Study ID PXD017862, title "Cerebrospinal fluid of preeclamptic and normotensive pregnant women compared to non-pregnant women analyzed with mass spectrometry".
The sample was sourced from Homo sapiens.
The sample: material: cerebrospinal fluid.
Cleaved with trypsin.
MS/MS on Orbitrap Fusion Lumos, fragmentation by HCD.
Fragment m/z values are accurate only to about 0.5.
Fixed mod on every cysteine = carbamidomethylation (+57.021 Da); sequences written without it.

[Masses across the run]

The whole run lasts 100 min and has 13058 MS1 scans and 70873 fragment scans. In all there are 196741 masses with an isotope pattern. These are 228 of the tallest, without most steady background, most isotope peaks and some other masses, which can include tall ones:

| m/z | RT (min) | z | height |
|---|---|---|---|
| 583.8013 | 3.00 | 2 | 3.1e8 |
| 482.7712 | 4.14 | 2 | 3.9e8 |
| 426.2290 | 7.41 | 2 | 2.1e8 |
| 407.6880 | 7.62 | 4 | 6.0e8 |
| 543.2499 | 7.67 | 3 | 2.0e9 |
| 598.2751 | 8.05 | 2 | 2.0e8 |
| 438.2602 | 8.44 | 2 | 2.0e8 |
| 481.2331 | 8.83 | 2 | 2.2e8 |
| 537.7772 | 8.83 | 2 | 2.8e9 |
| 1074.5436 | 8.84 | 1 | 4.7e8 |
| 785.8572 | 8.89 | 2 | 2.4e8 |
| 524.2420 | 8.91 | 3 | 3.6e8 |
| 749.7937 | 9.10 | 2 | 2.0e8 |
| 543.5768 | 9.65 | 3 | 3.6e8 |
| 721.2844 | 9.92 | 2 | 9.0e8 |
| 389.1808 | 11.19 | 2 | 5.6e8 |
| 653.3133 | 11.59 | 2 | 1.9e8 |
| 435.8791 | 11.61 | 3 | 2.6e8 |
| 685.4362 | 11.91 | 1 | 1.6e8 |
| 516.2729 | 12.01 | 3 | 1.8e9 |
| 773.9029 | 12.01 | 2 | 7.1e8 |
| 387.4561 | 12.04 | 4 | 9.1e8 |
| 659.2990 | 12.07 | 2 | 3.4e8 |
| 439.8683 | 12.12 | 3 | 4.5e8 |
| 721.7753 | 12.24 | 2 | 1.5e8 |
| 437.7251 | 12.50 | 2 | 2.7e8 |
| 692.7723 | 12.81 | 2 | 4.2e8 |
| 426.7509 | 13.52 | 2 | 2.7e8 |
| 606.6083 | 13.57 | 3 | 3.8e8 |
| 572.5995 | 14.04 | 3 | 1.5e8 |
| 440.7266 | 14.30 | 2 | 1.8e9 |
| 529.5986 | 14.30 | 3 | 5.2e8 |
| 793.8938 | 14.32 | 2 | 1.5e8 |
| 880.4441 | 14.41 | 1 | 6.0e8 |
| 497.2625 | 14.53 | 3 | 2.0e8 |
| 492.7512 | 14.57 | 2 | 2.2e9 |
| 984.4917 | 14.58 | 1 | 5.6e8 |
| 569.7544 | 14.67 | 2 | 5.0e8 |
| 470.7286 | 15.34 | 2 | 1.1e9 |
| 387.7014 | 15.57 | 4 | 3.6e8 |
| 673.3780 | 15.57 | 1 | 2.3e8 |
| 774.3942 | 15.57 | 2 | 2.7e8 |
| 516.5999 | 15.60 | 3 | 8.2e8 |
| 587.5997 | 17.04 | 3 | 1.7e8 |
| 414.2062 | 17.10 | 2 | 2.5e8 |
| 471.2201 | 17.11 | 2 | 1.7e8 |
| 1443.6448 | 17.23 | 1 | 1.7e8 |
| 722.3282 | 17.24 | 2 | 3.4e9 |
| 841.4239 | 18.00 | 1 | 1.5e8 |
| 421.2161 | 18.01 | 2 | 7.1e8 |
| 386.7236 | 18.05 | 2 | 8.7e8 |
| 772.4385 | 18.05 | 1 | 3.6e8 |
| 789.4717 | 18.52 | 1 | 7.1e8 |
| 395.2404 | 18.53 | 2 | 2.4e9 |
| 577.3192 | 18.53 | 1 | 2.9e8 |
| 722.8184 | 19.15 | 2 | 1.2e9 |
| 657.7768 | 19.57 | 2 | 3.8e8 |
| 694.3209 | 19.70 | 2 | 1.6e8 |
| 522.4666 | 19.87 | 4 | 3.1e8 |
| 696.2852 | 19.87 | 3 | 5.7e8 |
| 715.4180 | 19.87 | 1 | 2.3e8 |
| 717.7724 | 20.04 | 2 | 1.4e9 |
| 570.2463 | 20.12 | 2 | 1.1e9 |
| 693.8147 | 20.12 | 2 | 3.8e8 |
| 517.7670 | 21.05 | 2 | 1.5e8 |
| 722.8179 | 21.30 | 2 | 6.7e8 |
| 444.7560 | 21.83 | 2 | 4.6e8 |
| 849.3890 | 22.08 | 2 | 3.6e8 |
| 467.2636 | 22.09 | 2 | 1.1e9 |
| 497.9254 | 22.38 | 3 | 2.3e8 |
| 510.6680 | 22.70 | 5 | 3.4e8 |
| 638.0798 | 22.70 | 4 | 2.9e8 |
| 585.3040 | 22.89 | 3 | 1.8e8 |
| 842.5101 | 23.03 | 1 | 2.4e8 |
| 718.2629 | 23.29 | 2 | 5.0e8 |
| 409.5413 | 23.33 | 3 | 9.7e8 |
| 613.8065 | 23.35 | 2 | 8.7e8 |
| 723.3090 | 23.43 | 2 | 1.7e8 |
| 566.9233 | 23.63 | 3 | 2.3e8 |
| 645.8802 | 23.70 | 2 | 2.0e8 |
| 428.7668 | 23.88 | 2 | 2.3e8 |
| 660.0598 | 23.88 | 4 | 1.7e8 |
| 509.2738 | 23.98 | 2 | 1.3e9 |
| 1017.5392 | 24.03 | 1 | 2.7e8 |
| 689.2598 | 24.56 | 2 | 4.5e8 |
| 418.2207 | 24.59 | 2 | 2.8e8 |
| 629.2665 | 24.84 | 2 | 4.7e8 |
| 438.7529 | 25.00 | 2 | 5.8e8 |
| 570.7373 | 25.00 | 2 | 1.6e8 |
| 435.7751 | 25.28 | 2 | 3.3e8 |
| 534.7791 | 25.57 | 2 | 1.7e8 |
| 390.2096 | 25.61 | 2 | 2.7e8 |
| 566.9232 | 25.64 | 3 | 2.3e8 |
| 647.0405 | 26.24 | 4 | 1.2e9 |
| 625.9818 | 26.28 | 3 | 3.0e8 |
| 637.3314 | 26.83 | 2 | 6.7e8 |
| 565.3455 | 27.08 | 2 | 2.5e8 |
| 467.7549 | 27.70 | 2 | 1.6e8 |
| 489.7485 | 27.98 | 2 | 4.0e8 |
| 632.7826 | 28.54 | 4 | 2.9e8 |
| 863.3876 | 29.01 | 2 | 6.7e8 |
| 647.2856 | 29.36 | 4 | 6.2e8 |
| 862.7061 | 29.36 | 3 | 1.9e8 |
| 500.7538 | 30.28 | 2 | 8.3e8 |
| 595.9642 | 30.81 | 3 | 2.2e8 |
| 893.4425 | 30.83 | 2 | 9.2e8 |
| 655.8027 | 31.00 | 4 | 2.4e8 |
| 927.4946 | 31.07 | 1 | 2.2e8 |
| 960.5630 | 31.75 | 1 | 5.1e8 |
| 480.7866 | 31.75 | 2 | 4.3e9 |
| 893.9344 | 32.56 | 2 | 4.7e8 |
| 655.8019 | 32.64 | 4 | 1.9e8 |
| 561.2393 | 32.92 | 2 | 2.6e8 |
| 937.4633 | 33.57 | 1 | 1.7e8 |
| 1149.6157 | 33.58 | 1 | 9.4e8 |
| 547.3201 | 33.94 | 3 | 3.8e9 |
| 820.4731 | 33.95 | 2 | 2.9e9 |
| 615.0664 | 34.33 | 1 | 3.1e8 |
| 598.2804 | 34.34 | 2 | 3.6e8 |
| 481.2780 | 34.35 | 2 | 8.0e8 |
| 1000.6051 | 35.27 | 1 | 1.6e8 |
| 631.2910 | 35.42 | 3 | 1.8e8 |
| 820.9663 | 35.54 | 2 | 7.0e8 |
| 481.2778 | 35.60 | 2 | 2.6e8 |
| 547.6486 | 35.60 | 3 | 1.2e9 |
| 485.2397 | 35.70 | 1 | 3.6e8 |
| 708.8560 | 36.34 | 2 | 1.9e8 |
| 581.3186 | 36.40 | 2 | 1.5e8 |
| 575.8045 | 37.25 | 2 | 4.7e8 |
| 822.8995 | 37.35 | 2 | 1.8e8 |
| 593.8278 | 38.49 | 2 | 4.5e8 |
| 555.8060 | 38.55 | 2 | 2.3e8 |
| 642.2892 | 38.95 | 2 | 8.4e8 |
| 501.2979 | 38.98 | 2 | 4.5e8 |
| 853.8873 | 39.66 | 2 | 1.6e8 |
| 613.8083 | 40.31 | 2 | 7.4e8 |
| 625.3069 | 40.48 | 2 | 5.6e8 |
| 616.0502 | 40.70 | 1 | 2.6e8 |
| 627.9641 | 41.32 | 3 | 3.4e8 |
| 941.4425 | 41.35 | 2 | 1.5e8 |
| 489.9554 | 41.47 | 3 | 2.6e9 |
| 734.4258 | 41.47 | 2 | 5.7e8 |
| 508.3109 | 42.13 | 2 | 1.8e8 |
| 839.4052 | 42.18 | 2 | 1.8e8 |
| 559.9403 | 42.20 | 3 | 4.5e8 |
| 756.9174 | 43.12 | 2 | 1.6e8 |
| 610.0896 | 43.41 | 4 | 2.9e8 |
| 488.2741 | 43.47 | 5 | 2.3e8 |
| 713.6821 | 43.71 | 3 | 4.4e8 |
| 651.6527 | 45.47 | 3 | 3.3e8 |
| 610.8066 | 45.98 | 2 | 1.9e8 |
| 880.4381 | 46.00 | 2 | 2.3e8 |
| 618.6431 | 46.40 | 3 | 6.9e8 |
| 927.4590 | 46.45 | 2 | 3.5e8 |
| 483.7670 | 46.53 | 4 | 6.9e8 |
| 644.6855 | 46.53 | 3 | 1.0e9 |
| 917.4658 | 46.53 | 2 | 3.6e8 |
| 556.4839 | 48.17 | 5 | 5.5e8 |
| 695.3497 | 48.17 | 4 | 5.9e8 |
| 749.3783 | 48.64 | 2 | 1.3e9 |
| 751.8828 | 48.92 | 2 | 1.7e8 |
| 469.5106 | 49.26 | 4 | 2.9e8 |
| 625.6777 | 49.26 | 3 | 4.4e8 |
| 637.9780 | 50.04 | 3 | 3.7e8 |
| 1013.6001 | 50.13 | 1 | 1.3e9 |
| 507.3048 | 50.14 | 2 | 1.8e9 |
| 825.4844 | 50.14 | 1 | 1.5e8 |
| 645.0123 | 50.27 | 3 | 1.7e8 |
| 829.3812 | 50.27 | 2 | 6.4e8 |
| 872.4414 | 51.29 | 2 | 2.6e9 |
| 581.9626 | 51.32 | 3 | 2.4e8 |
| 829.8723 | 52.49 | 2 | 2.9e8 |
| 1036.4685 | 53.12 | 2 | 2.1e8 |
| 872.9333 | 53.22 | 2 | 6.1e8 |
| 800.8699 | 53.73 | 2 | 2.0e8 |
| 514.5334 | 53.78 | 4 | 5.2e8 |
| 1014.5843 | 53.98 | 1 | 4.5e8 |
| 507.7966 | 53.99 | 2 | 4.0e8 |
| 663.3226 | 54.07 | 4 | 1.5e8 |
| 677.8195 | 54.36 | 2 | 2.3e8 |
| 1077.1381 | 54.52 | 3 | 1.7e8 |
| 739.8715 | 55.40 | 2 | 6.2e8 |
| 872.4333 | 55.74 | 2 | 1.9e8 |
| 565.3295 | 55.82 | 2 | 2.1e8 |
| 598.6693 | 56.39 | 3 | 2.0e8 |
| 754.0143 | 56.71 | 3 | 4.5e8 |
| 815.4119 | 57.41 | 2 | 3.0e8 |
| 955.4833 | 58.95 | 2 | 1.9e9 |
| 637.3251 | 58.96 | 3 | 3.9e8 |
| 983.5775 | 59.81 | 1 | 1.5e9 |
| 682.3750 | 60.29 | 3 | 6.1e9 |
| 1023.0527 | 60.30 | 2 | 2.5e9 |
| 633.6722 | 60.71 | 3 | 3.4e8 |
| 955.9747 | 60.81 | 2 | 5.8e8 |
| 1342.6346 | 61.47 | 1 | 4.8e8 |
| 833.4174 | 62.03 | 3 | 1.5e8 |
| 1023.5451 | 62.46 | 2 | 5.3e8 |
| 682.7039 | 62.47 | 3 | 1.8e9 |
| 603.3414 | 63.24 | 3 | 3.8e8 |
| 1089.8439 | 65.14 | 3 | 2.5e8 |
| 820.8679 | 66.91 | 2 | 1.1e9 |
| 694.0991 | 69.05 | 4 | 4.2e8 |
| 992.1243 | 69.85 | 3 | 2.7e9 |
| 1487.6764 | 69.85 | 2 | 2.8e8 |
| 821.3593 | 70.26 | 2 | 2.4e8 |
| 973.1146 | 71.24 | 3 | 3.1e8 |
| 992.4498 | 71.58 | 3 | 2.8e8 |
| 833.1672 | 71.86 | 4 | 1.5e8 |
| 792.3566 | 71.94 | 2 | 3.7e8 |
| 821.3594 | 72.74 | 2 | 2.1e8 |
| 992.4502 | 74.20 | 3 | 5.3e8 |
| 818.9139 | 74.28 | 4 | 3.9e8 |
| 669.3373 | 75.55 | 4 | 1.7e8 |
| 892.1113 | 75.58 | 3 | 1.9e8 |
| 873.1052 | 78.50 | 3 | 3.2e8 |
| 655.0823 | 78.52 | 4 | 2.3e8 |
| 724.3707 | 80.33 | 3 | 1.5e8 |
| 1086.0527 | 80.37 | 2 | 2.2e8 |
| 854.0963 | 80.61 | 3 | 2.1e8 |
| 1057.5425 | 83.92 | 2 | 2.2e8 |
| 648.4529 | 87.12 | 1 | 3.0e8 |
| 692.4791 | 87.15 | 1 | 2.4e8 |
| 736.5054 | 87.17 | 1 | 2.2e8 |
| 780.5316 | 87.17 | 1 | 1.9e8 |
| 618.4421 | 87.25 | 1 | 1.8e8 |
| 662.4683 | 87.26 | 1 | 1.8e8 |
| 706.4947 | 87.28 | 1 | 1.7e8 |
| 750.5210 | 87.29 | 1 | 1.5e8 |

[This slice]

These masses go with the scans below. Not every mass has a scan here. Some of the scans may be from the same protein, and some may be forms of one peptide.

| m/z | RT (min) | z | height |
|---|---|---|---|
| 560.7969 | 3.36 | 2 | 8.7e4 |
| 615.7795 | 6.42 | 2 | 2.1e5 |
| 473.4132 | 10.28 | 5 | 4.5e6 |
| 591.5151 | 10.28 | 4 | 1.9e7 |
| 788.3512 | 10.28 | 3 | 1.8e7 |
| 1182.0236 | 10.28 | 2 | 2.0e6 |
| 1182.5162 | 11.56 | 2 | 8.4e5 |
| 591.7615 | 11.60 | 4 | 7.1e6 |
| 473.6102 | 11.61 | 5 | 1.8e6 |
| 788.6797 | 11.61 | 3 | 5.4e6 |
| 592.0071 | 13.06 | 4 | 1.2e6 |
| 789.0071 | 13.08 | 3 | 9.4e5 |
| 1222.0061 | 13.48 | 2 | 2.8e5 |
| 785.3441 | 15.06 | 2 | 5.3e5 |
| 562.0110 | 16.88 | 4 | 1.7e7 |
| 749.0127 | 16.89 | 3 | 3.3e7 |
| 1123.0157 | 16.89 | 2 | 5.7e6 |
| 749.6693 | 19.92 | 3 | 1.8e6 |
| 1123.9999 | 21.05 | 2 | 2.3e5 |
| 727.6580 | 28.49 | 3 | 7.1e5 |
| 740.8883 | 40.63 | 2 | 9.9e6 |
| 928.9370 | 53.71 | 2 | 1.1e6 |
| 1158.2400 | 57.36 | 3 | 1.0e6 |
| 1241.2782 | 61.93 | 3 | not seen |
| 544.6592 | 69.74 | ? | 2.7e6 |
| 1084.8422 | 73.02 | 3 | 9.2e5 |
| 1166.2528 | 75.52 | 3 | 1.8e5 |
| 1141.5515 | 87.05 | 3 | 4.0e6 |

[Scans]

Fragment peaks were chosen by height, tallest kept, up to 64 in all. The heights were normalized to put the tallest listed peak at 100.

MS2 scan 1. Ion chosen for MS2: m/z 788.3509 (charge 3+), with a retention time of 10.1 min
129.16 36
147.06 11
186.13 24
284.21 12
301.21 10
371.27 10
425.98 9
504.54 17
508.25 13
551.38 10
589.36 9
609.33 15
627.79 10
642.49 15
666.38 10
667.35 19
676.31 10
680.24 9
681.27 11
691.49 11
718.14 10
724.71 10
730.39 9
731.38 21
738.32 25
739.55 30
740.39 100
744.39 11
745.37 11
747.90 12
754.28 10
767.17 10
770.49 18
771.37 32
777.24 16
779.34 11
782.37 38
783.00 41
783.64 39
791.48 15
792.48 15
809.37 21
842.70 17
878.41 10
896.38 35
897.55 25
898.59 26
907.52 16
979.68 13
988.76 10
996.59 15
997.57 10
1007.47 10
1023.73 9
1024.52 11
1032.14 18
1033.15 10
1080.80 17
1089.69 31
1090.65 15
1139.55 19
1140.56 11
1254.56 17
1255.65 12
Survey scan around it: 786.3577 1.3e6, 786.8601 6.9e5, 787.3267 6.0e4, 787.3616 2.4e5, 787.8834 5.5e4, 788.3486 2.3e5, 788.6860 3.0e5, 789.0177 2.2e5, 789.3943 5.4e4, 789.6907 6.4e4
ID: GKDSYETSQLDDQSAETHSHK (high, 99%)
Source protein: Osteopontin (SPP1, P10451)
Fragment ions:
| m/z | ion |
|---|---|
| 147.06 | y(1) |
| 284.21 | y(2) |
| 371.27 | y(3) |
| 508.25 | y(4) |
| 609.33 | y(5) |
| 738.32 | y(6) |
| 809.37 | y(7) |
| 896.38 | y(8) |
| 1024.52 | y(9) |
| 1139.55 | y(10) |
| 1254.56 | y(11) |
| 627.79 | y(11)^2+ |
| 842.70 | y(15)^2+ |
| 1032.14 | y(18)^2+ |
| 1089.69 | y(19)^2+ |
| 186.13 | b(2) |
| 301.21 | b(3) |
| 551.38 | b(5) |
| 680.24 | b(6) |
| 129.16 | y(1)-H2O |
| 1007.47 | y(9)-NH3 |
| 739.55 | y(13)-H2O^2+ or b(20)^3+ |
| 782.37 | precursor-H2O^3+ |
| 897.55 | y(8) isotope |
| 1140.56 | y(10) isotope |
| 1255.65 | y(11) isotope |

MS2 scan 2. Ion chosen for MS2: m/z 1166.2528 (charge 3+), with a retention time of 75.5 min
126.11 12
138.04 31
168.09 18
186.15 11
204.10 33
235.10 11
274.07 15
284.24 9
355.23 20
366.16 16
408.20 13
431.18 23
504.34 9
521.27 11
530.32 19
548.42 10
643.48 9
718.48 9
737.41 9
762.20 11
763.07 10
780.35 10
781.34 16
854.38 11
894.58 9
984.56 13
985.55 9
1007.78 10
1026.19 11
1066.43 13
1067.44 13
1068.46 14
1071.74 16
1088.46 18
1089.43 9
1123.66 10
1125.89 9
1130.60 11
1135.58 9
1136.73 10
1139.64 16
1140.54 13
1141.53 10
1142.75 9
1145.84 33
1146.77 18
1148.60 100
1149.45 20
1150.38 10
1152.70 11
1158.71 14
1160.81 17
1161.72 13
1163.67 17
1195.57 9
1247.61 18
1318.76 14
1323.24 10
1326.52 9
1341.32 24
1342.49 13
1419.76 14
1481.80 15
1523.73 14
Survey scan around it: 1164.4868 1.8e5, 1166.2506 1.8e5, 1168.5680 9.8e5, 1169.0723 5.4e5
ID: AYLTVLGVPEKPQISGFSSPVMEGDLMQ[Deamidated]LTCK (fairly high, 85%)
Source protein: Cell adhesion molecule 2 (CADM2, Q8N3J6)
Fragment ions:
| m/z | ion |
|---|---|
| 408.20 | y(3) |
| 521.27 | y(4) |
| 781.34 | y(6) |
| 894.58 | y(7) |
| 1066.43 | y(9) |
| 1195.57 | y(10) |
| 1326.52 | y(11) |
| 1163.67 | y(21)^2+ |
| 1088.46 | y(30)^3+ |
| 235.10 | b(2) |
| 548.42 | b(5) |
| 718.48 | b(7) |
| 504.34 | y(4)-NH3 |
| 431.18 | b(4)-H2O |
| 530.32 | b(5)-H2O |

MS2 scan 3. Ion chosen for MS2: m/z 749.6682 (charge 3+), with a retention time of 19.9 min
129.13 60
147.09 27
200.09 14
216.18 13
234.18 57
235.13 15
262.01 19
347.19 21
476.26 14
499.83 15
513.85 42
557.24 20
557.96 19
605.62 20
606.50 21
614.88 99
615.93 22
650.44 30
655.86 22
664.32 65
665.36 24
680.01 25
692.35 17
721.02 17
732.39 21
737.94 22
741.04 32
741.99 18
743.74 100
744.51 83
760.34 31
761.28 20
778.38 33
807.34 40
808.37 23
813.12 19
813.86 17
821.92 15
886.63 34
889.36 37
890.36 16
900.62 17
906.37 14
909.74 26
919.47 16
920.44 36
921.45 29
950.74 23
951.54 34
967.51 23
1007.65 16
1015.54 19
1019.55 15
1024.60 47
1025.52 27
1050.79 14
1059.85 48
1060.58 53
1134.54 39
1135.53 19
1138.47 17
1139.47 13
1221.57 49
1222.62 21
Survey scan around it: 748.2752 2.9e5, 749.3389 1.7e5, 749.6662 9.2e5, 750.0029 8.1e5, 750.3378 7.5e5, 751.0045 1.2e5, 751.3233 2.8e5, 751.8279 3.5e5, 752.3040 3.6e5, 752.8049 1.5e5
ID: KANDESN[Deamidated]EHSDVIDSQ[Deamidated]ELSK (fairly high, 90%); alternatively KAN[Deamidated]DESNEHSDVIDSQ[Deamidated]ELSK (very low, 5%)
The fragments leave the site open.
Source protein: Osteopontin (SPP1, P10451)
Fragment ions (first sequence):
| m/z | ion |
|---|---|
| 147.09 | y(1) |
| 234.18 | y(2) |
| 347.19 | y(3) |
| 476.26 | y(4) |
| 692.35 | y(6) |
| 807.34 | y(7) |
| 920.44 | y(8) |
| 1019.55 | y(9) |
| 1134.54 | y(10) |
| 1221.57 | y(11) |
| 680.01 | y(12)^2+ |
| 909.74 | y(16)^2+ |
| 967.51 | y(17)^2+ |
| 1024.60 | y(18)^2+ |
| 1059.85 | y(19)^2+ |
| 200.09 | b(2) |
| 760.34 | b(7) |
| 889.36 | b(8) |
| 513.85 | b(9)^2+ |
| 557.24 | b(10)^2+ |
| 614.88 | b(11)^2+ |
| 664.32 | b(12)^2+ |
| 721.02 | b(13)^2+ |
| 778.38 | b(14)^2+ |
| 821.92 | b(15)^2+ |
| 886.63 | b(16)^2+ |
| 950.74 | b(17)^2+ |
| 1007.65 | b(18)^2+ |
| 129.13 | y(1)-H2O |
| 216.18 | y(2)-H2O |
| 1015.54 | y(18)-H2O^2+ |
| 1050.79 | b(19)^2+ or y(19)-H2O^2+ |
| 743.74 | precursor-H2O^3+ |
| 761.28 | b(7) isotope |
| 808.37 | y(7) isotope |
| 890.36 | b(8) isotope |
| 1135.53 | y(10) isotope |
| 1222.62 | y(11) isotope |

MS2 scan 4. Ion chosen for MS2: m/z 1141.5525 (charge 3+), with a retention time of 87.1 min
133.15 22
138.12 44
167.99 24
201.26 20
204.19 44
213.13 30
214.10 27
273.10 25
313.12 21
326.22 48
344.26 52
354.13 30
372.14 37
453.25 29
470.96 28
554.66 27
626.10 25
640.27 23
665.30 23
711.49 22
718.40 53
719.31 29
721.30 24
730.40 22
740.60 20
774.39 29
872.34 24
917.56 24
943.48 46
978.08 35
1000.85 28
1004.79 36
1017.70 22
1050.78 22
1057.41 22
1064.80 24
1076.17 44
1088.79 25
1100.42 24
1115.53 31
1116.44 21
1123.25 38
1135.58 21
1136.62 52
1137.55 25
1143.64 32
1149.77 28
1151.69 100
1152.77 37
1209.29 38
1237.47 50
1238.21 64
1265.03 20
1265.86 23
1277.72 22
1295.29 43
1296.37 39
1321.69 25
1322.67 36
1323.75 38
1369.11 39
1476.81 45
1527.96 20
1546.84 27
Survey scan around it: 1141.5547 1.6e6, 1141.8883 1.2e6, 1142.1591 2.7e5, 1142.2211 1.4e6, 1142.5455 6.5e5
ID: GTGGVVTDFDGDGMLDLILSHGESMAQ[Deamidated]PLSVFR (low, 50%)
Source protein: Cartilage acidic protein 1 (CRTAC1, Q9NQ79), if the peptide is right
Fragment ions:
| m/z | ion |
|---|---|
| 718.40 | y(6) |
| 1136.62 | y(10) |
| 1265.86 | y(11) |
| 1322.67 | y(12) |
| 730.40 | y(13)^2+ |
| 1546.84 | y(14) |
| 943.48 | y(17)^2+ |
| 1000.85 | y(18)^2+ |
| 1057.41 | y(19)^2+ |
| 1123.25 | y(20)^2+ |
| 1151.69 | y(21)^2+ |
| 1209.29 | y(22)^2+ |
| 1237.47 | y(23)^2+ |
| 1295.29 | y(24)^2+ |
| 1369.11 | y(25)^2+ |
| 1476.81 | y(27)^2+ |
| 273.10 | b(4) |
| 372.14 | b(5) |
| 354.13 | b(5)-H2O |
| 453.25 | b(6)-H2O |
| 719.31 | y(6) isotope |
| 1137.55 | y(10) isotope |

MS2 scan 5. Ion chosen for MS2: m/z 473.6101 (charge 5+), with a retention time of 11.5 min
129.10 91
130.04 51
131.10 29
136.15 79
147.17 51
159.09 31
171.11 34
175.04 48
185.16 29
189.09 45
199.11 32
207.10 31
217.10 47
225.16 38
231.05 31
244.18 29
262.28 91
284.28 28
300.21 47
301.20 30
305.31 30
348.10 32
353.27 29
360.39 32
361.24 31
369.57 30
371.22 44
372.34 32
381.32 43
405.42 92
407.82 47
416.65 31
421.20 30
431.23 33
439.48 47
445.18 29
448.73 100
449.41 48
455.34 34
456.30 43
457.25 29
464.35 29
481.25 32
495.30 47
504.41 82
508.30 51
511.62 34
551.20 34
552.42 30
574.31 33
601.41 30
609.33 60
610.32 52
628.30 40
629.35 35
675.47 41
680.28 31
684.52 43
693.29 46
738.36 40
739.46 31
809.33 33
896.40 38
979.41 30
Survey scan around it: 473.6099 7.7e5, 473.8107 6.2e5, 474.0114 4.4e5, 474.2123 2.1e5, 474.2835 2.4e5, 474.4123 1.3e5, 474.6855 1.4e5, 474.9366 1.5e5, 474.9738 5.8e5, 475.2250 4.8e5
Compared with scan 1, this peptide measures about 0.98 Da heavier. The peaks in common include scan 1's y(1), y(2), y(3), y(4), y(5), y(6), y(7) and y(8).
ID: GKDSYETSQLDDQ[Deamidated]SAETHSHK (medium, 80%); alternatively GKDSYETSQ[Deamidated]LDDQSAETHSHK (very low, 10%)
The fragments leave the site open.
Source protein: Osteopontin (SPP1, P10451)
Fragment ions (first sequence):
| m/z | ion |
|---|---|
| 147.17 | y(1) |
| 284.28 | y(2) |
| 371.22 | y(3) |
| 508.30 | y(4) |
| 609.33 | y(5) |
| 305.31 | y(5)^2+ |
| 738.36 | y(6) |
| 369.57 | y(6)^2+ |
| 809.33 | y(7) |
| 896.40 | y(8) |
| 628.30 | y(11)^2+ |
| 551.20 | b(5) |
| 680.28 | b(6) |
| 129.10 | y(1)-H2O |
| 353.27 | y(3)-H2O |
| 979.41 | b(9)-NH3 |
| 136.15 | imm Y |

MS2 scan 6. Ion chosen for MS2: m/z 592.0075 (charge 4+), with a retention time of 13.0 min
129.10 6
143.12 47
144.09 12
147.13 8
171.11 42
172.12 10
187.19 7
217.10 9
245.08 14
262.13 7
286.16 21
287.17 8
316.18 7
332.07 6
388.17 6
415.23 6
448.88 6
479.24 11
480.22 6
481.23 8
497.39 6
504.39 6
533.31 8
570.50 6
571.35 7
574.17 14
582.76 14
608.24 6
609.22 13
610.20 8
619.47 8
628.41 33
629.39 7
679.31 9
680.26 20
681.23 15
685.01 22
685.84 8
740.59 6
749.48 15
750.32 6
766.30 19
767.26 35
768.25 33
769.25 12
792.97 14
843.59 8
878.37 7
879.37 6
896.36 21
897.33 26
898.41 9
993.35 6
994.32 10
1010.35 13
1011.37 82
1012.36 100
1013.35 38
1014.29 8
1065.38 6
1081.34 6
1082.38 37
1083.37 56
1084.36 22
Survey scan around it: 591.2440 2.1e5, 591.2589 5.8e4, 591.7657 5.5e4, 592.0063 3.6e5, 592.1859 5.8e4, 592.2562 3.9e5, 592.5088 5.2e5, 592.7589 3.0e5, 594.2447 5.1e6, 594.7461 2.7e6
Relative to scan 1, this peptide measures about 1.97 Da heavier. Recurring here: scan 1's b(6), y(1), y(5) and y(8).
ID: GKDSYETSQ[Deamidated]LDDQ[Deamidated]SAETHSHK (fairly high, 90%)
Source protein: Osteopontin (SPP1, P10451)
Fragment ions:
| m/z | ion |
|---|---|
| 147.13 | y(1) |
| 609.22 | y(5) |
| 896.36 | y(8) |
| 448.88 | y(8)^2+ |
| 628.41 | y(11)^2+ |
| 685.01 | y(12)^2+ |
| 749.48 | y(13)^2+ |
| 792.97 | y(14)^2+ |
| 843.59 | y(15)^2+ |
| 388.17 | b(4) |
| 680.26 | b(6) |
| 129.10 | y(1)-H2O |
| 878.37 | y(8)-H2O |
| 533.31 | b(5)-H2O |

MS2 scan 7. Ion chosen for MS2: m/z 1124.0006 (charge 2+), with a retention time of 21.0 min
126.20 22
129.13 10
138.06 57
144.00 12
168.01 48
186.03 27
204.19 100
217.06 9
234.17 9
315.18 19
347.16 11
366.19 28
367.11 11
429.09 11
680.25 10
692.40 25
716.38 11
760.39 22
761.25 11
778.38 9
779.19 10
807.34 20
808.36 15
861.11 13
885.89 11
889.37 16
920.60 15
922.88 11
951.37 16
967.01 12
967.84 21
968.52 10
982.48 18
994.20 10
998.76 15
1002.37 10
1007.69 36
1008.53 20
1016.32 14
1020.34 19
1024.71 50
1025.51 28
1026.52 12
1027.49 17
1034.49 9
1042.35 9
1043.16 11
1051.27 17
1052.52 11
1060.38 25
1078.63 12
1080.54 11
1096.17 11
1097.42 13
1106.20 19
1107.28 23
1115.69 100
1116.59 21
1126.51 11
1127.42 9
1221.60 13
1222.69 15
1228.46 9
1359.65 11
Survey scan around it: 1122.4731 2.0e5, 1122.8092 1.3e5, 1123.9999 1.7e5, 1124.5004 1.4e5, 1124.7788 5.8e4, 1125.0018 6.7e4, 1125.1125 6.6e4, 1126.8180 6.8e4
The same neutral mass as scan 3, at another charge. A modification may sit on another residue here, which would move the fragments between the two sites. The peaks in common include scan 3's b(18)^2+, y(2), y(3), y(6), y(7), y(8), y(11) and y(18)^2+.
ID: KAN[Deamidated]DESNEHSDVIDSQ[Deamidated]ELSK (medium, 65%); alternatively KANDESN[Deamidated]EHSDVIDSQ[Deamidated]ELSK (very low, 30%)
The fragments leave the site open.
Source protein: Osteopontin (SPP1, P10451)
Fragment ions (first sequence):
| m/z | ion |
|---|---|
| 234.17 | y(2) |
| 347.16 | y(3) |
| 692.40 | y(6) |
| 807.34 | y(7) |
| 920.60 | y(8) |
| 1221.60 | y(11) |
| 967.01 | y(17)^2+ |
| 1024.71 | y(18)^2+ |
| 315.18 | b(3) |
| 760.39 | b(7) |
| 889.37 | b(8) |
| 1228.46 | b(11) |
| 1007.69 | b(18)^2+ |
| 129.13 | y(1)-H2O |
| 217.06 | y(2)-NH3 |
| 761.25 | b(7) isotope |

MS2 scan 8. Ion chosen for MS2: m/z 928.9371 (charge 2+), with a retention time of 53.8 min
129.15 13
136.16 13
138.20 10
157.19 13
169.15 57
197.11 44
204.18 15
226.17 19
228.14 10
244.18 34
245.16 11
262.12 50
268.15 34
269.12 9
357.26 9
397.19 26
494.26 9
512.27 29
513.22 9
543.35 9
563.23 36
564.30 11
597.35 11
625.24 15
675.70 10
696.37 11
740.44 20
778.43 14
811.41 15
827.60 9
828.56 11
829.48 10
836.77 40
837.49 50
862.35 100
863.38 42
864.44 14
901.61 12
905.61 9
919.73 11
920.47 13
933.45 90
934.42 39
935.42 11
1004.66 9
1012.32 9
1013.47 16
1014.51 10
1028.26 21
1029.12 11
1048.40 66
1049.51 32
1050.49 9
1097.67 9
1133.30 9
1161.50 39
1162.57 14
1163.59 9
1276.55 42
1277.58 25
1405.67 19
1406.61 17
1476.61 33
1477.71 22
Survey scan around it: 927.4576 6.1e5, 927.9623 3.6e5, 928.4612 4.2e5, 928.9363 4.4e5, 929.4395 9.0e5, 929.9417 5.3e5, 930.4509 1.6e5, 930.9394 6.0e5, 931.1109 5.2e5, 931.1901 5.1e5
ID: AIPVAQ[Deamidated]DLN[Deamidated]APSDWDSR (high, 98%)
Source protein: Osteopontin (SPP1, P10451)
Fragment ions:
| m/z | ion |
|---|---|
| 262.12 | y(2) |
| 563.23 | y(4) |
| 862.35 | y(7) |
| 933.45 | y(8) |
| 1048.40 | y(9) |
| 1161.50 | y(10) |
| 1276.55 | y(11) |
| 1405.67 | y(12) |
| 1476.61 | y(13) |
| 836.77 | y(15)^2+ |
| 696.37 | b(7) |
| 157.19 | a(2) |
| 919.73 | precursor-H2O^2+ |
| 863.38 | y(7) isotope |
| 934.42 | y(8) isotope |
| 1049.51 | y(9) isotope |
| 1406.61 | y(12) isotope |
| 1477.71 | y(13) isotope |

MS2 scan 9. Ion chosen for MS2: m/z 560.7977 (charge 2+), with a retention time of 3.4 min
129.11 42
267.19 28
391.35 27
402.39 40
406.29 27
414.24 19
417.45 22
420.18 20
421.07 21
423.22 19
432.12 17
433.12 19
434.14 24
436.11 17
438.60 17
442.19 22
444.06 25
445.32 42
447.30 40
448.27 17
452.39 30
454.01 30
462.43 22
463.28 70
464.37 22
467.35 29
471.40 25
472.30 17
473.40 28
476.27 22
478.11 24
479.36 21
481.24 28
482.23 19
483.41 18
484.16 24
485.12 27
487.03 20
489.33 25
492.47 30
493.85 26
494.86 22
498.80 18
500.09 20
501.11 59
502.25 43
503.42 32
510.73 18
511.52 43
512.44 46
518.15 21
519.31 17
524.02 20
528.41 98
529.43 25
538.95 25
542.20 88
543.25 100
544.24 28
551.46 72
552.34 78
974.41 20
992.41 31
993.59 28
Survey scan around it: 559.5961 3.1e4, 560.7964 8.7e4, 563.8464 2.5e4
ID: KGTLTEGGTQ[Deamidated]K (very low, 35%)
Source protein: Coagulation factor V (F5, P12259), if the peptide is right
Fragment ions:
| m/z | ion |
|---|---|
| 434.14 | y(4) |
| 992.41 | y(10) |
| 501.11 | b(5) |
| 974.41 | b(10) |
| 129.11 | y(1)-H2O |
| 551.46 | precursor-H2O^2+ |

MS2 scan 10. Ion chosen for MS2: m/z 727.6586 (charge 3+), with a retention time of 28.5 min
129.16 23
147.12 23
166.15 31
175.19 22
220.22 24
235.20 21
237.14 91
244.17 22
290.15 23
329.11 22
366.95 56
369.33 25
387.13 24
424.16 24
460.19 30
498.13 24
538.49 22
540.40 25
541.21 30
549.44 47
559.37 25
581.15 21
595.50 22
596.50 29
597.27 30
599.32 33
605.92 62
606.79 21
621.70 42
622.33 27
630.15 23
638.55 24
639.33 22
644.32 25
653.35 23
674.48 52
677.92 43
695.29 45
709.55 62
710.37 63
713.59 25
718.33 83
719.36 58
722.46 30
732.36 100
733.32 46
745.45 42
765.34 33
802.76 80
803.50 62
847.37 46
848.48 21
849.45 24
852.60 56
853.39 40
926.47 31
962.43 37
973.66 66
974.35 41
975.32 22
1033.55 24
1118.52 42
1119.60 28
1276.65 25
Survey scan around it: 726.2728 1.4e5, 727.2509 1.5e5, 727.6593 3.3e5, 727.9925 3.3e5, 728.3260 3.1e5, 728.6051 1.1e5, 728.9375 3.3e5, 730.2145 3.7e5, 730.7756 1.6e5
ID: GDGTFVDAAASAGVDDPHQ[Deamidated]HGR (high, 98%)
Source protein: Cartilage acidic protein 1 (CRTAC1, Q9NQ79)
Fragment ions:
| m/z | ion |
|---|---|
| 175.19 | y(1) |
| 369.33 | y(3) |
| 498.13 | y(4) |
| 732.36 | y(6) |
| 366.95 | y(6)^2+ |
| 847.37 | y(7) |
| 424.16 | y(7)^2+ |
| 962.43 | y(8) |
| 1118.52 | y(10) |
| 595.50 | y(11)^2+ |
| 1276.65 | y(12) |
| 674.48 | y(13)^2+ |
| 745.45 | y(15)^2+ |
| 802.76 | y(16)^2+ |
| 852.60 | y(17)^2+ |
| 460.19 | b(5)-H2O |
| 733.32 | y(6) isotope |
| 848.48 | y(7) isotope |
| 1119.60 | y(10) isotope |

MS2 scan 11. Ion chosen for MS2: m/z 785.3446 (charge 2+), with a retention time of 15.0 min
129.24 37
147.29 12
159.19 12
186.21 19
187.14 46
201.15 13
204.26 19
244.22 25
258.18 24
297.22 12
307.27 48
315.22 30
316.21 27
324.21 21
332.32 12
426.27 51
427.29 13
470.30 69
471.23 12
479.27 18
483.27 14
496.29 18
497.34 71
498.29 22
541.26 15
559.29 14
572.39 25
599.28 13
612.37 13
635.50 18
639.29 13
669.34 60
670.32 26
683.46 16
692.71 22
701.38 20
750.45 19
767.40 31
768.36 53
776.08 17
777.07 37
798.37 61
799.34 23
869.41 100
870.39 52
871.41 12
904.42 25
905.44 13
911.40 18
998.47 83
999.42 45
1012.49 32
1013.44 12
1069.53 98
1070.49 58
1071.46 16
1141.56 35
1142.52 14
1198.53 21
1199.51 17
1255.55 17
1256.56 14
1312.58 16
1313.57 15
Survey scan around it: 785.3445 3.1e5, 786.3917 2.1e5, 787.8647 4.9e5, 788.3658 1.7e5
ID: GEAGGQ[Deamidated]AEAEGDAPGPR (fairly high, 95%)
Source protein: Cell growth regulator with EF hand domain protein 1 (CGREF1, Q99674)
Fragment ions:
| m/z | ion |
|---|---|
| 426.27 | y(4) |
| 497.34 | y(5) |
| 612.37 | y(6) |
| 669.34 | y(7) |
| 798.37 | y(8) |
| 869.41 | y(9) |
| 998.47 | y(10) |
| 1069.53 | y(11) |
| 1198.53 | y(12) |
| 1255.55 | y(13) |
| 1312.58 | y(14) |
| 187.14 | b(2) |
| 258.18 | b(3) |
| 315.22 | b(4) |
| 572.39 | b(7) |
| 701.38 | b(8) |
| 479.27 | y(5)-H2O |
| 297.22 | b(4)-H2O |
| 483.27 | b(6)-H2O |
| 159.19 | a(2) |
| 427.29 | y(4) isotope |
| 498.29 | y(5) isotope |
| 670.32 | y(7) isotope |
| 799.34 | y(8) isotope |
| 870.39 | y(9) isotope |
| 999.42 | y(10) isotope |
| 1070.49 | y(11) isotope |
| 1199.51 | y(12) isotope |
| 1256.56 | y(13) isotope |
| 1313.57 | y(14) isotope |

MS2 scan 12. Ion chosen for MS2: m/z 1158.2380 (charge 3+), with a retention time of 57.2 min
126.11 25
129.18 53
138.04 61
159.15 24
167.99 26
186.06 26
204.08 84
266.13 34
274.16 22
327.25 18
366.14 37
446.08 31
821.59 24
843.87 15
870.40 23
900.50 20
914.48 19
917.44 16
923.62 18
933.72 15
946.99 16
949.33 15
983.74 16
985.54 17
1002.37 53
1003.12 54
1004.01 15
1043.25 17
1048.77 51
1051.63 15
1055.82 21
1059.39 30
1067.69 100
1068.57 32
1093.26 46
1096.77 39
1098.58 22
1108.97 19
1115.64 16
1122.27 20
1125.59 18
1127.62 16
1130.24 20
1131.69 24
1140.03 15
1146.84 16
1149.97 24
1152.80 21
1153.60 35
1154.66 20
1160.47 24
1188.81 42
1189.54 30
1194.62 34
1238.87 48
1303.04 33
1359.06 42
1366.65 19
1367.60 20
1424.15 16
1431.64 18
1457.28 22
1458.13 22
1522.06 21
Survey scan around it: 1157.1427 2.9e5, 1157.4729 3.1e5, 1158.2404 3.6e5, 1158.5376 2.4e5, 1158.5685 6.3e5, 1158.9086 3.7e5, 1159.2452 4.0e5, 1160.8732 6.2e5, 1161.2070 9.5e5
ID: WSGPLSLQ[Deamidated]EVDEQPQHPLHVTYAGAAVDELGK (low, 40%); alternatively WSGPLSLQEVDEQPQ[Deamidated]HPLHVTYAGAAVDELGK (very low, 10%); alternatively WSGPLSLQEVDEQ[Deamidated]PQHPLHVTYAGAAVDELGK (very low, 5%)
The fragments leave the site open.
Source protein: Phosphatidylethanolamine-binding protein 1 (PEBP1, P30086), if the peptide is right
Fragment ions (first sequence):
| m/z | ion |
|---|---|
| 204.08 | y(2) |
| 446.08 | y(4) |
| 366.14 | y(7)^2+ |
| 1093.26 | y(11) |
| 1194.62 | y(12) |
| 1002.37 | y(19)^2+ |
| 1366.65 | y(25)^2+ |
| 949.33 | y(26)^3+ |
| 274.16 | b(2) |
| 870.40 | b(8) |
| 1098.58 | b(10) |
| 1140.03 | b(20)^2+ |
| 186.06 | y(2)-H2O |

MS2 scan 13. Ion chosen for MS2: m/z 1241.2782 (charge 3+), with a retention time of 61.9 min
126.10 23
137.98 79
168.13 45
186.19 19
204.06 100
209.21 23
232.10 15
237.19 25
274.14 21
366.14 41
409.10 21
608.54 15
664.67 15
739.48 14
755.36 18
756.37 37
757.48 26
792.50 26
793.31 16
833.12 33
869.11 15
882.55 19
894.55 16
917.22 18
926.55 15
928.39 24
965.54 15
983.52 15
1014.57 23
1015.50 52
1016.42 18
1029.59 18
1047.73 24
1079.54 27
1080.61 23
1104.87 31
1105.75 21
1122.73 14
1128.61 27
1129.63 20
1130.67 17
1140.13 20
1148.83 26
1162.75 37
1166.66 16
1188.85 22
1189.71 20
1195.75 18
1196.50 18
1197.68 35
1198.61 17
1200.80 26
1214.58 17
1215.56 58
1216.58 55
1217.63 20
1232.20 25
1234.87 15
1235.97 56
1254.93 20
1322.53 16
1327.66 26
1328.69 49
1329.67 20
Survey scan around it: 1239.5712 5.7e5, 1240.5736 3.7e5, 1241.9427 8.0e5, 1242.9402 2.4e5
ID: unidentified

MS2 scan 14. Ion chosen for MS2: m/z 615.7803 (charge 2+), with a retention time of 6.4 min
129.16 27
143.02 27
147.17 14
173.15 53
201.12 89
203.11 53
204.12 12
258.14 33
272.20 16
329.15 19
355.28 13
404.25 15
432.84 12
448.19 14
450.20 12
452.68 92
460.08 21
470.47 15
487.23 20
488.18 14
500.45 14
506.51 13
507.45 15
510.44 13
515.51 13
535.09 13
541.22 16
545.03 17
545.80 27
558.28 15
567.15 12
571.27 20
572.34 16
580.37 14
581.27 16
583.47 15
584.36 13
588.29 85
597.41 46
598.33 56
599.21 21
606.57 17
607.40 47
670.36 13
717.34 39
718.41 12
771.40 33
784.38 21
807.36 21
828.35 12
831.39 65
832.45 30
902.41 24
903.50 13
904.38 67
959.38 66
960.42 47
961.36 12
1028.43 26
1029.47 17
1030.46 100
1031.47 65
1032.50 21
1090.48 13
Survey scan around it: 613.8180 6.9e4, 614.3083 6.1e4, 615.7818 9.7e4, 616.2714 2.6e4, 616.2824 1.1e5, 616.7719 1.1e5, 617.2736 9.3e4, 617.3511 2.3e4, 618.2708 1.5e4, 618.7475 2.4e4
ID: AQ[Deamidated]AGANTRPCPS (high, 98%)
Source protein: Basement membrane-specific heparan sulfate proteoglycan core protein (HSPG2, P98160)
Fragment ions:
| m/z | ion |
|---|---|
| 203.11 | y(2) |
| 460.08 | y(4) |
| 717.34 | y(6) |
| 831.39 | y(7) |
| 902.41 | y(8) |
| 959.38 | y(9) |
| 1030.46 | y(10) |
| 580.37 | y(11)^2+ |
| 201.12 | b(2) |
| 272.20 | b(3) |
| 329.15 | b(4) |
| 771.40 | b(8) |
| 1028.43 | b(10) |
| 173.15 | a(2) |
| 718.41 | y(6) isotope |
| 832.45 | y(7) isotope |
| 903.50 | y(8) isotope |
| 960.42 | y(9) isotope |
| 1029.47 | b(10) isotope |
| 1031.47 | y(10) isotope |

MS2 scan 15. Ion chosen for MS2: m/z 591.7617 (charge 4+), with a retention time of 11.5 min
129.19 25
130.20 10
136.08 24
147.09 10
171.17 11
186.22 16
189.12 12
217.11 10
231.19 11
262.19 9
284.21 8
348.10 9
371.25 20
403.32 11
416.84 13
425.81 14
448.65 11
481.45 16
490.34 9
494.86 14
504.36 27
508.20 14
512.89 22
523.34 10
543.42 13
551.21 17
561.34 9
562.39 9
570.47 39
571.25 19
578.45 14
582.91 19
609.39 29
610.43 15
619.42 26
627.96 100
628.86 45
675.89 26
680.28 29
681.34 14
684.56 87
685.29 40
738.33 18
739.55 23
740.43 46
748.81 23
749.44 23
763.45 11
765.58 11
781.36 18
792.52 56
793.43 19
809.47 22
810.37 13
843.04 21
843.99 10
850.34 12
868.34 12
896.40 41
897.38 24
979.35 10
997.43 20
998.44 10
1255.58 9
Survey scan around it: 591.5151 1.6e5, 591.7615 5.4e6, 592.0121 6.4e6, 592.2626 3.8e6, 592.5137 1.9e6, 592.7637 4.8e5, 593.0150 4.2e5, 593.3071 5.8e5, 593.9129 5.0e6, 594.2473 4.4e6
Compared with scan 6, this peptide measures about 0.98 Da lighter. Shared peaks include that scan's b(6), y(1), y(5), y(8), y(11)^2+, y(12)^2+ and y(14)^2+.
ID: GKDSYETSQ[Deamidated]LDDQSAETHSHK (fairly high, 85%); alternatively GKDSYETSQLDDQ[Deamidated]SAETHSHK (very low, 10%)
The fragments leave the site open.
Source protein: Osteopontin (SPP1, P10451)
Fragment ions (first sequence):
| m/z | ion |
|---|---|
| 147.09 | y(1) |
| 284.21 | y(2) |
| 371.25 | y(3) |
| 508.20 | y(4) |
| 609.39 | y(5) |
| 738.33 | y(6) |
| 809.47 | y(7) |
| 896.40 | y(8) |
| 512.89 | y(9)^2+ |
| 570.47 | y(10)^2+ |
| 627.96 | y(11)^2+ |
| 684.56 | y(12)^2+ |
| 748.81 | y(13)^2+ |
| 792.52 | y(14)^2+ |
| 843.04 | y(15)^2+ |
| 551.21 | b(5) |
| 680.28 | b(6) |
| 781.36 | b(7) |
| 868.34 | b(8) |
| 850.34 | b(8)-H2O |
| 186.22 | b(2) or y(3)^2+ |
| 997.43 | b(9) or b(18)^2+ |
| 136.08 | imm Y |
| 610.43 | y(5) isotope |
| 681.34 | b(6) isotope |
| 810.37 | y(7) isotope |
| 897.38 | y(8) isotope |

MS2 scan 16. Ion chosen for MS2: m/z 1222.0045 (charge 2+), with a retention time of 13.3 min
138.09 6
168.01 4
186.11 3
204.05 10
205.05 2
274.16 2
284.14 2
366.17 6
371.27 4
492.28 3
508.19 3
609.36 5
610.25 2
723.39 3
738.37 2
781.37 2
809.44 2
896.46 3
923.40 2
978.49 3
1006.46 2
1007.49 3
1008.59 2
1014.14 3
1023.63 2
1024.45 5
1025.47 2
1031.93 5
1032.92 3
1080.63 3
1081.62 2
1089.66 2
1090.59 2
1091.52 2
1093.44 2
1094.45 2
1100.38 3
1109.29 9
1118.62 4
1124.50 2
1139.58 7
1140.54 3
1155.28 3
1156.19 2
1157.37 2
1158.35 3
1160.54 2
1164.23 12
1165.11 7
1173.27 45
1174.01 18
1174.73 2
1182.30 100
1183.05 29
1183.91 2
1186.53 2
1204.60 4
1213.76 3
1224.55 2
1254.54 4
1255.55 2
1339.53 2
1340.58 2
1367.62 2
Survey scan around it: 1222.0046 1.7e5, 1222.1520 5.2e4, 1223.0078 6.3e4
ID: no reliable match

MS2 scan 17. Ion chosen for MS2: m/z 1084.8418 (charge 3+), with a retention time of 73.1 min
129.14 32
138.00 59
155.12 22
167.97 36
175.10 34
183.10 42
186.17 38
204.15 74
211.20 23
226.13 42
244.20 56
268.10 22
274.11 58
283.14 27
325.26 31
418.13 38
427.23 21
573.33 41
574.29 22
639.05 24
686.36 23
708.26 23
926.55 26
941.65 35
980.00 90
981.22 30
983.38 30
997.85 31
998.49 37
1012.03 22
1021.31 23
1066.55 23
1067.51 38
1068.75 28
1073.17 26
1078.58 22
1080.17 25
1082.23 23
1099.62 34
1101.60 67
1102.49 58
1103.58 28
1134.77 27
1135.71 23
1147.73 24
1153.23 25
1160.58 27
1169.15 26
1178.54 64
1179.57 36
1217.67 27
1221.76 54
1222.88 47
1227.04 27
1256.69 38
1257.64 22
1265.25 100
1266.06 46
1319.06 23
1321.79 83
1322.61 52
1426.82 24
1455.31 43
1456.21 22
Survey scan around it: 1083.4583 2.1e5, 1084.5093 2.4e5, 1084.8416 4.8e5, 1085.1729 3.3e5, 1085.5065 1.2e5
ID: GVSVGPILSSSASDIFCDNEN[Deamidated]GPNFLFHN[Deamidated]R (very low, 35%); alternatively GVSVGPILSSSASDIFCDNEN[Deamidated]GPN[Deamidated]FLFHNR (very low, 20%); alternatively GVSVGPILSSSASDIFCDNEN[Deamidated]GPNFLFHNR picked at isotope +1 (very low, 20%); alternatively GVSVGPILSSSASDIFCDN[Deamidated]EN[Deamidated]GPNFLFHNR (very low, 5%)
Source protein: Cartilage acidic protein 1 (CRTAC1, Q9NQ79), if the peptide is right
Fragment ions (first sequence):
| m/z | ion |
|---|---|
| 175.10 | y(1) |
| 427.23 | y(3) |
| 1217.67 | y(10) |
| 941.65 | y(15)^2+ |
| 998.49 | y(16)^2+ |
| 1099.62 | y(18)^2+ |
| 1134.77 | y(19)^2+ |
| 1178.54 | y(20)^2+ |
| 244.20 | b(3) |
| 1153.23 | b(23)^2+ |
| 226.13 | b(3)-H2O |
| 129.14 | a(2) |

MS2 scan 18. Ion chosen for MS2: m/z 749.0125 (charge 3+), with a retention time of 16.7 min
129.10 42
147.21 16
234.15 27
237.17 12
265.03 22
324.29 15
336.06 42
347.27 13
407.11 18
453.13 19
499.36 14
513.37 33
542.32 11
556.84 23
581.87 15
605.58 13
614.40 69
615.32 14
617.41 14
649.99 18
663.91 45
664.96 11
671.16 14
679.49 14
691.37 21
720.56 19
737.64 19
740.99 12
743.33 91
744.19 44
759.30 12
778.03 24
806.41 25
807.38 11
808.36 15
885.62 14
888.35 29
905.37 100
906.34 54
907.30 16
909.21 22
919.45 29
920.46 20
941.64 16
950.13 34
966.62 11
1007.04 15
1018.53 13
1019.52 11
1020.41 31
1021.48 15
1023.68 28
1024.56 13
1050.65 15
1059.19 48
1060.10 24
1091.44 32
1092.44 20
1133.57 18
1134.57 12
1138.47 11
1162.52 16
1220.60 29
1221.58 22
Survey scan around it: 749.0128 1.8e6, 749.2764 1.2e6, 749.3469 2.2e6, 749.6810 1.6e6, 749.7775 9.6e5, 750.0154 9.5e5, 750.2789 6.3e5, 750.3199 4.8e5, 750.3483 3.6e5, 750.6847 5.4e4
Compared with scan 3, this peptide measures about 1.97 Da lighter. The peaks in common include scan 3's b(10)^2+, b(11)^2+, b(12)^2+, b(13)^2+, b(14)^2+, y(1), y(2) and y(3).
ID: KANDESNEHSDVIDSQELSK (high, 99%)
Source protein: Osteopontin (SPP1, P10451)
Fragment ions:
| m/z | ion |
|---|---|
| 147.21 | y(1) |
| 234.15 | y(2) |
| 347.27 | y(3) |
| 691.37 | y(6) |
| 806.41 | y(7) |
| 919.45 | y(8) |
| 1018.53 | y(9) |
| 1133.57 | y(10) |
| 1220.60 | y(11) |
| 679.49 | y(12)^2+ |
| 909.21 | y(16)^2+ |
| 966.62 | y(17)^2+ |
| 1023.68 | y(18)^2+ |
| 1059.19 | y(19)^2+ |
| 759.30 | b(7) |
| 888.35 | b(8) |
| 513.37 | b(9)^2+ |
| 556.84 | b(10)^2+ |
| 614.40 | b(11)^2+ |
| 663.91 | b(12)^2+ |
| 720.56 | b(13)^2+ |
| 778.03 | b(14)^2+ |
| 885.62 | b(16)^2+ |
| 950.13 | b(17)^2+ |
| 129.10 | y(1)-H2O |
| 743.33 | precursor-H2O^3+ |
| 807.38 | y(7) isotope |
| 920.46 | y(8) isotope |
| 1134.57 | y(10) isotope |
| 1221.58 | y(11) isotope |

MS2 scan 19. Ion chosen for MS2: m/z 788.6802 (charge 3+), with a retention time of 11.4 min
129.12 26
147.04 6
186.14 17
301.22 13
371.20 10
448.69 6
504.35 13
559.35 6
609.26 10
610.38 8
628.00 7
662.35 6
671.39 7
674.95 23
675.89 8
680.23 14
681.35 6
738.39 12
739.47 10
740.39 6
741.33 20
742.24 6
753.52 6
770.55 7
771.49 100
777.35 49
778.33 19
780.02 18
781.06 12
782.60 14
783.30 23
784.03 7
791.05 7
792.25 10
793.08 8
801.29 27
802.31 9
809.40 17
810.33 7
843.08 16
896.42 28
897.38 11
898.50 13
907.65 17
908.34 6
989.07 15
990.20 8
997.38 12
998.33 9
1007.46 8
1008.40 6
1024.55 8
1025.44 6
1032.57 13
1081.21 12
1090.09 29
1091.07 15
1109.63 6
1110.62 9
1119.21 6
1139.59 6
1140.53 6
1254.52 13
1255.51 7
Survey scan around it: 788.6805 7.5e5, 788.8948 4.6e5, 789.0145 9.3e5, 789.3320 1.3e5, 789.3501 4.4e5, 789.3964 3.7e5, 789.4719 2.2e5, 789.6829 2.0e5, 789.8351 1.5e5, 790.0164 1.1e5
The same neutral mass as scan 15, at another charge and at about the same time. Recurring here: that scan's y(3), y(5), y(6), y(7), y(8), y(11)^2+, y(14)^2+ and y(15)^2+.
ID: GKDSYETSQ[Deamidated]LDDQSAETHSHK (medium, 75%); alternatively GKDSYETSQLDDQ[Deamidated]SAETHSHK (very low, 20%)
The fragments leave the site open.
Source protein: Osteopontin (SPP1, P10451)
Fragment ions (first sequence):
| m/z | ion |
|---|---|
| 147.04 | y(1) |
| 371.20 | y(3) |
| 609.26 | y(5) |
| 738.39 | y(6) |
| 809.40 | y(7) |
| 896.42 | y(8) |
| 448.69 | y(8)^2+ |
| 1024.55 | y(9) |
| 1139.59 | y(10) |
| 1254.52 | y(11) |
| 628.00 | y(11)^2+ |
| 792.25 | y(14)^2+ |
| 843.08 | y(15)^2+ |
| 907.65 | y(16)^2+ |
| 989.07 | y(17)^2+ |
| 1032.57 | y(18)^2+ |
| 1090.09 | y(19)^2+ |
| 186.14 | b(2) |
| 301.22 | b(3) |
| 680.23 | b(6) |
| 1110.62 | b(10) |
| 1109.63 | b(20)^2+ |
| 129.12 | y(1)-H2O |
| 1007.46 | y(9)-NH3 |
| 898.50 | y(16)-H2O^2+ |
| 997.38 | b(9) or b(18)^2+ |
| 681.35 | b(6) isotope |
| 810.33 | y(7) isotope |
| 897.38 | y(8) isotope |
| 1008.40 | y(9)-NH3 isotope |
| 1025.44 | y(9) isotope |
| 1255.51 | y(11) isotope |

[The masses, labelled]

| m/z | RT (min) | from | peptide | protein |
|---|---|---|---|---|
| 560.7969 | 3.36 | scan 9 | KGTLTEGGTQ[Deamidated]K (only a guess) | F5, if the peptide is right |
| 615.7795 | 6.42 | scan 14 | AQ[Deamidated]AGANTRPCPS | HSPG2 |
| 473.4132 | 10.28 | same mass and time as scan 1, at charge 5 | GKDSYETSQLDDQSAETHSHK | SPP1 |
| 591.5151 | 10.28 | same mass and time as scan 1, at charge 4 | GKDSYETSQLDDQSAETHSHK | SPP1 |
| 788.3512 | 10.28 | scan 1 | GKDSYETSQLDDQSAETHSHK | SPP1 |
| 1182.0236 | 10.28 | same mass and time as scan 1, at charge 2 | GKDSYETSQLDDQSAETHSHK | SPP1 |
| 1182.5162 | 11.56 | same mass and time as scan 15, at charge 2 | GKDSYETSQ[Deamidated]LDDQSAETHSHK (site uncertain) | SPP1 |
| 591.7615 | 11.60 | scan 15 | GKDSYETSQ[Deamidated]LDDQSAETHSHK (site uncertain) | SPP1 |
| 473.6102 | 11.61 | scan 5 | GKDSYETSQLDDQ[Deamidated]SAETHSHK (site uncertain) | SPP1 |
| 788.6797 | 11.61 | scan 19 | GKDSYETSQ[Deamidated]LDDQSAETHSHK (site uncertain) | SPP1 |
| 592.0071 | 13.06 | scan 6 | GKDSYETSQ[Deamidated]LDDQ[Deamidated]SAETHSHK | SPP1 |
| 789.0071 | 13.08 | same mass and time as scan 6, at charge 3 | GKDSYETSQ[Deamidated]LDDQ[Deamidated]SAETHSHK | SPP1 |
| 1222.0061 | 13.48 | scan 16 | unassigned | - |
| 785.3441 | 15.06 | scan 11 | GEAGGQ[Deamidated]AEAEGDAPGPR | CGREF1 |
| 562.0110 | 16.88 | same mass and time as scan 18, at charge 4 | KANDESNEHSDVIDSQELSK | SPP1 |
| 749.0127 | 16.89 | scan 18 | KANDESNEHSDVIDSQELSK | SPP1 |
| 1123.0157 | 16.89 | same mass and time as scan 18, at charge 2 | KANDESNEHSDVIDSQELSK | SPP1 |
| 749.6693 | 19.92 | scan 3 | KANDESN[Deamidated]EHSDVIDSQ[Deamidated]ELSK (site uncertain) | SPP1 |
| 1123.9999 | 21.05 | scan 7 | KAN[Deamidated]DESNEHSDVIDSQ[Deamidated]ELSK (site uncertain) | SPP1 |
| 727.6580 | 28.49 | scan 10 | GDGTFVDAAASAGVDDPHQ[Deamidated]HGR | CRTAC1 |
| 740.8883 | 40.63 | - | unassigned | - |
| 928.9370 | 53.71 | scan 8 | AIPVAQ[Deamidated]DLN[Deamidated]APSDWDSR | SPP1 |
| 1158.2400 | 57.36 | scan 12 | WSGPLSLQ[Deamidated]EVDEQPQHPLHVTYAGAAVDELGK (only a guess) | PEBP1, if the peptide is right |
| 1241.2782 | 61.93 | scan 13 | unassigned | - |
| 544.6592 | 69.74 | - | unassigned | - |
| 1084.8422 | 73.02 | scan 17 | GVSVGPILSSSASDIFCDNEN[Deamidated]GPNFLFHN[Deamidated]R (only a guess) | CRTAC1, if the peptide is right |
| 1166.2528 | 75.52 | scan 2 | AYLTVLGVPEKPQISGFSSPVMEGDLMQ[Deamidated]LTCK | CADM2 |
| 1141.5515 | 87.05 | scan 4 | GTGGVVTDFDGDGMLDLILSHGESMAQ[Deamidated]PLSVFR (uncertain) | CRTAC1, if the peptide is right |

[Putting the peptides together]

- Scans 1, 3, 5, 6, 7, 8, 15, 18 and 19: 3 peptides of Osteopontin (SPP1, P10451). These scans cover residues 204-241 and 249-268 of its 314 residues.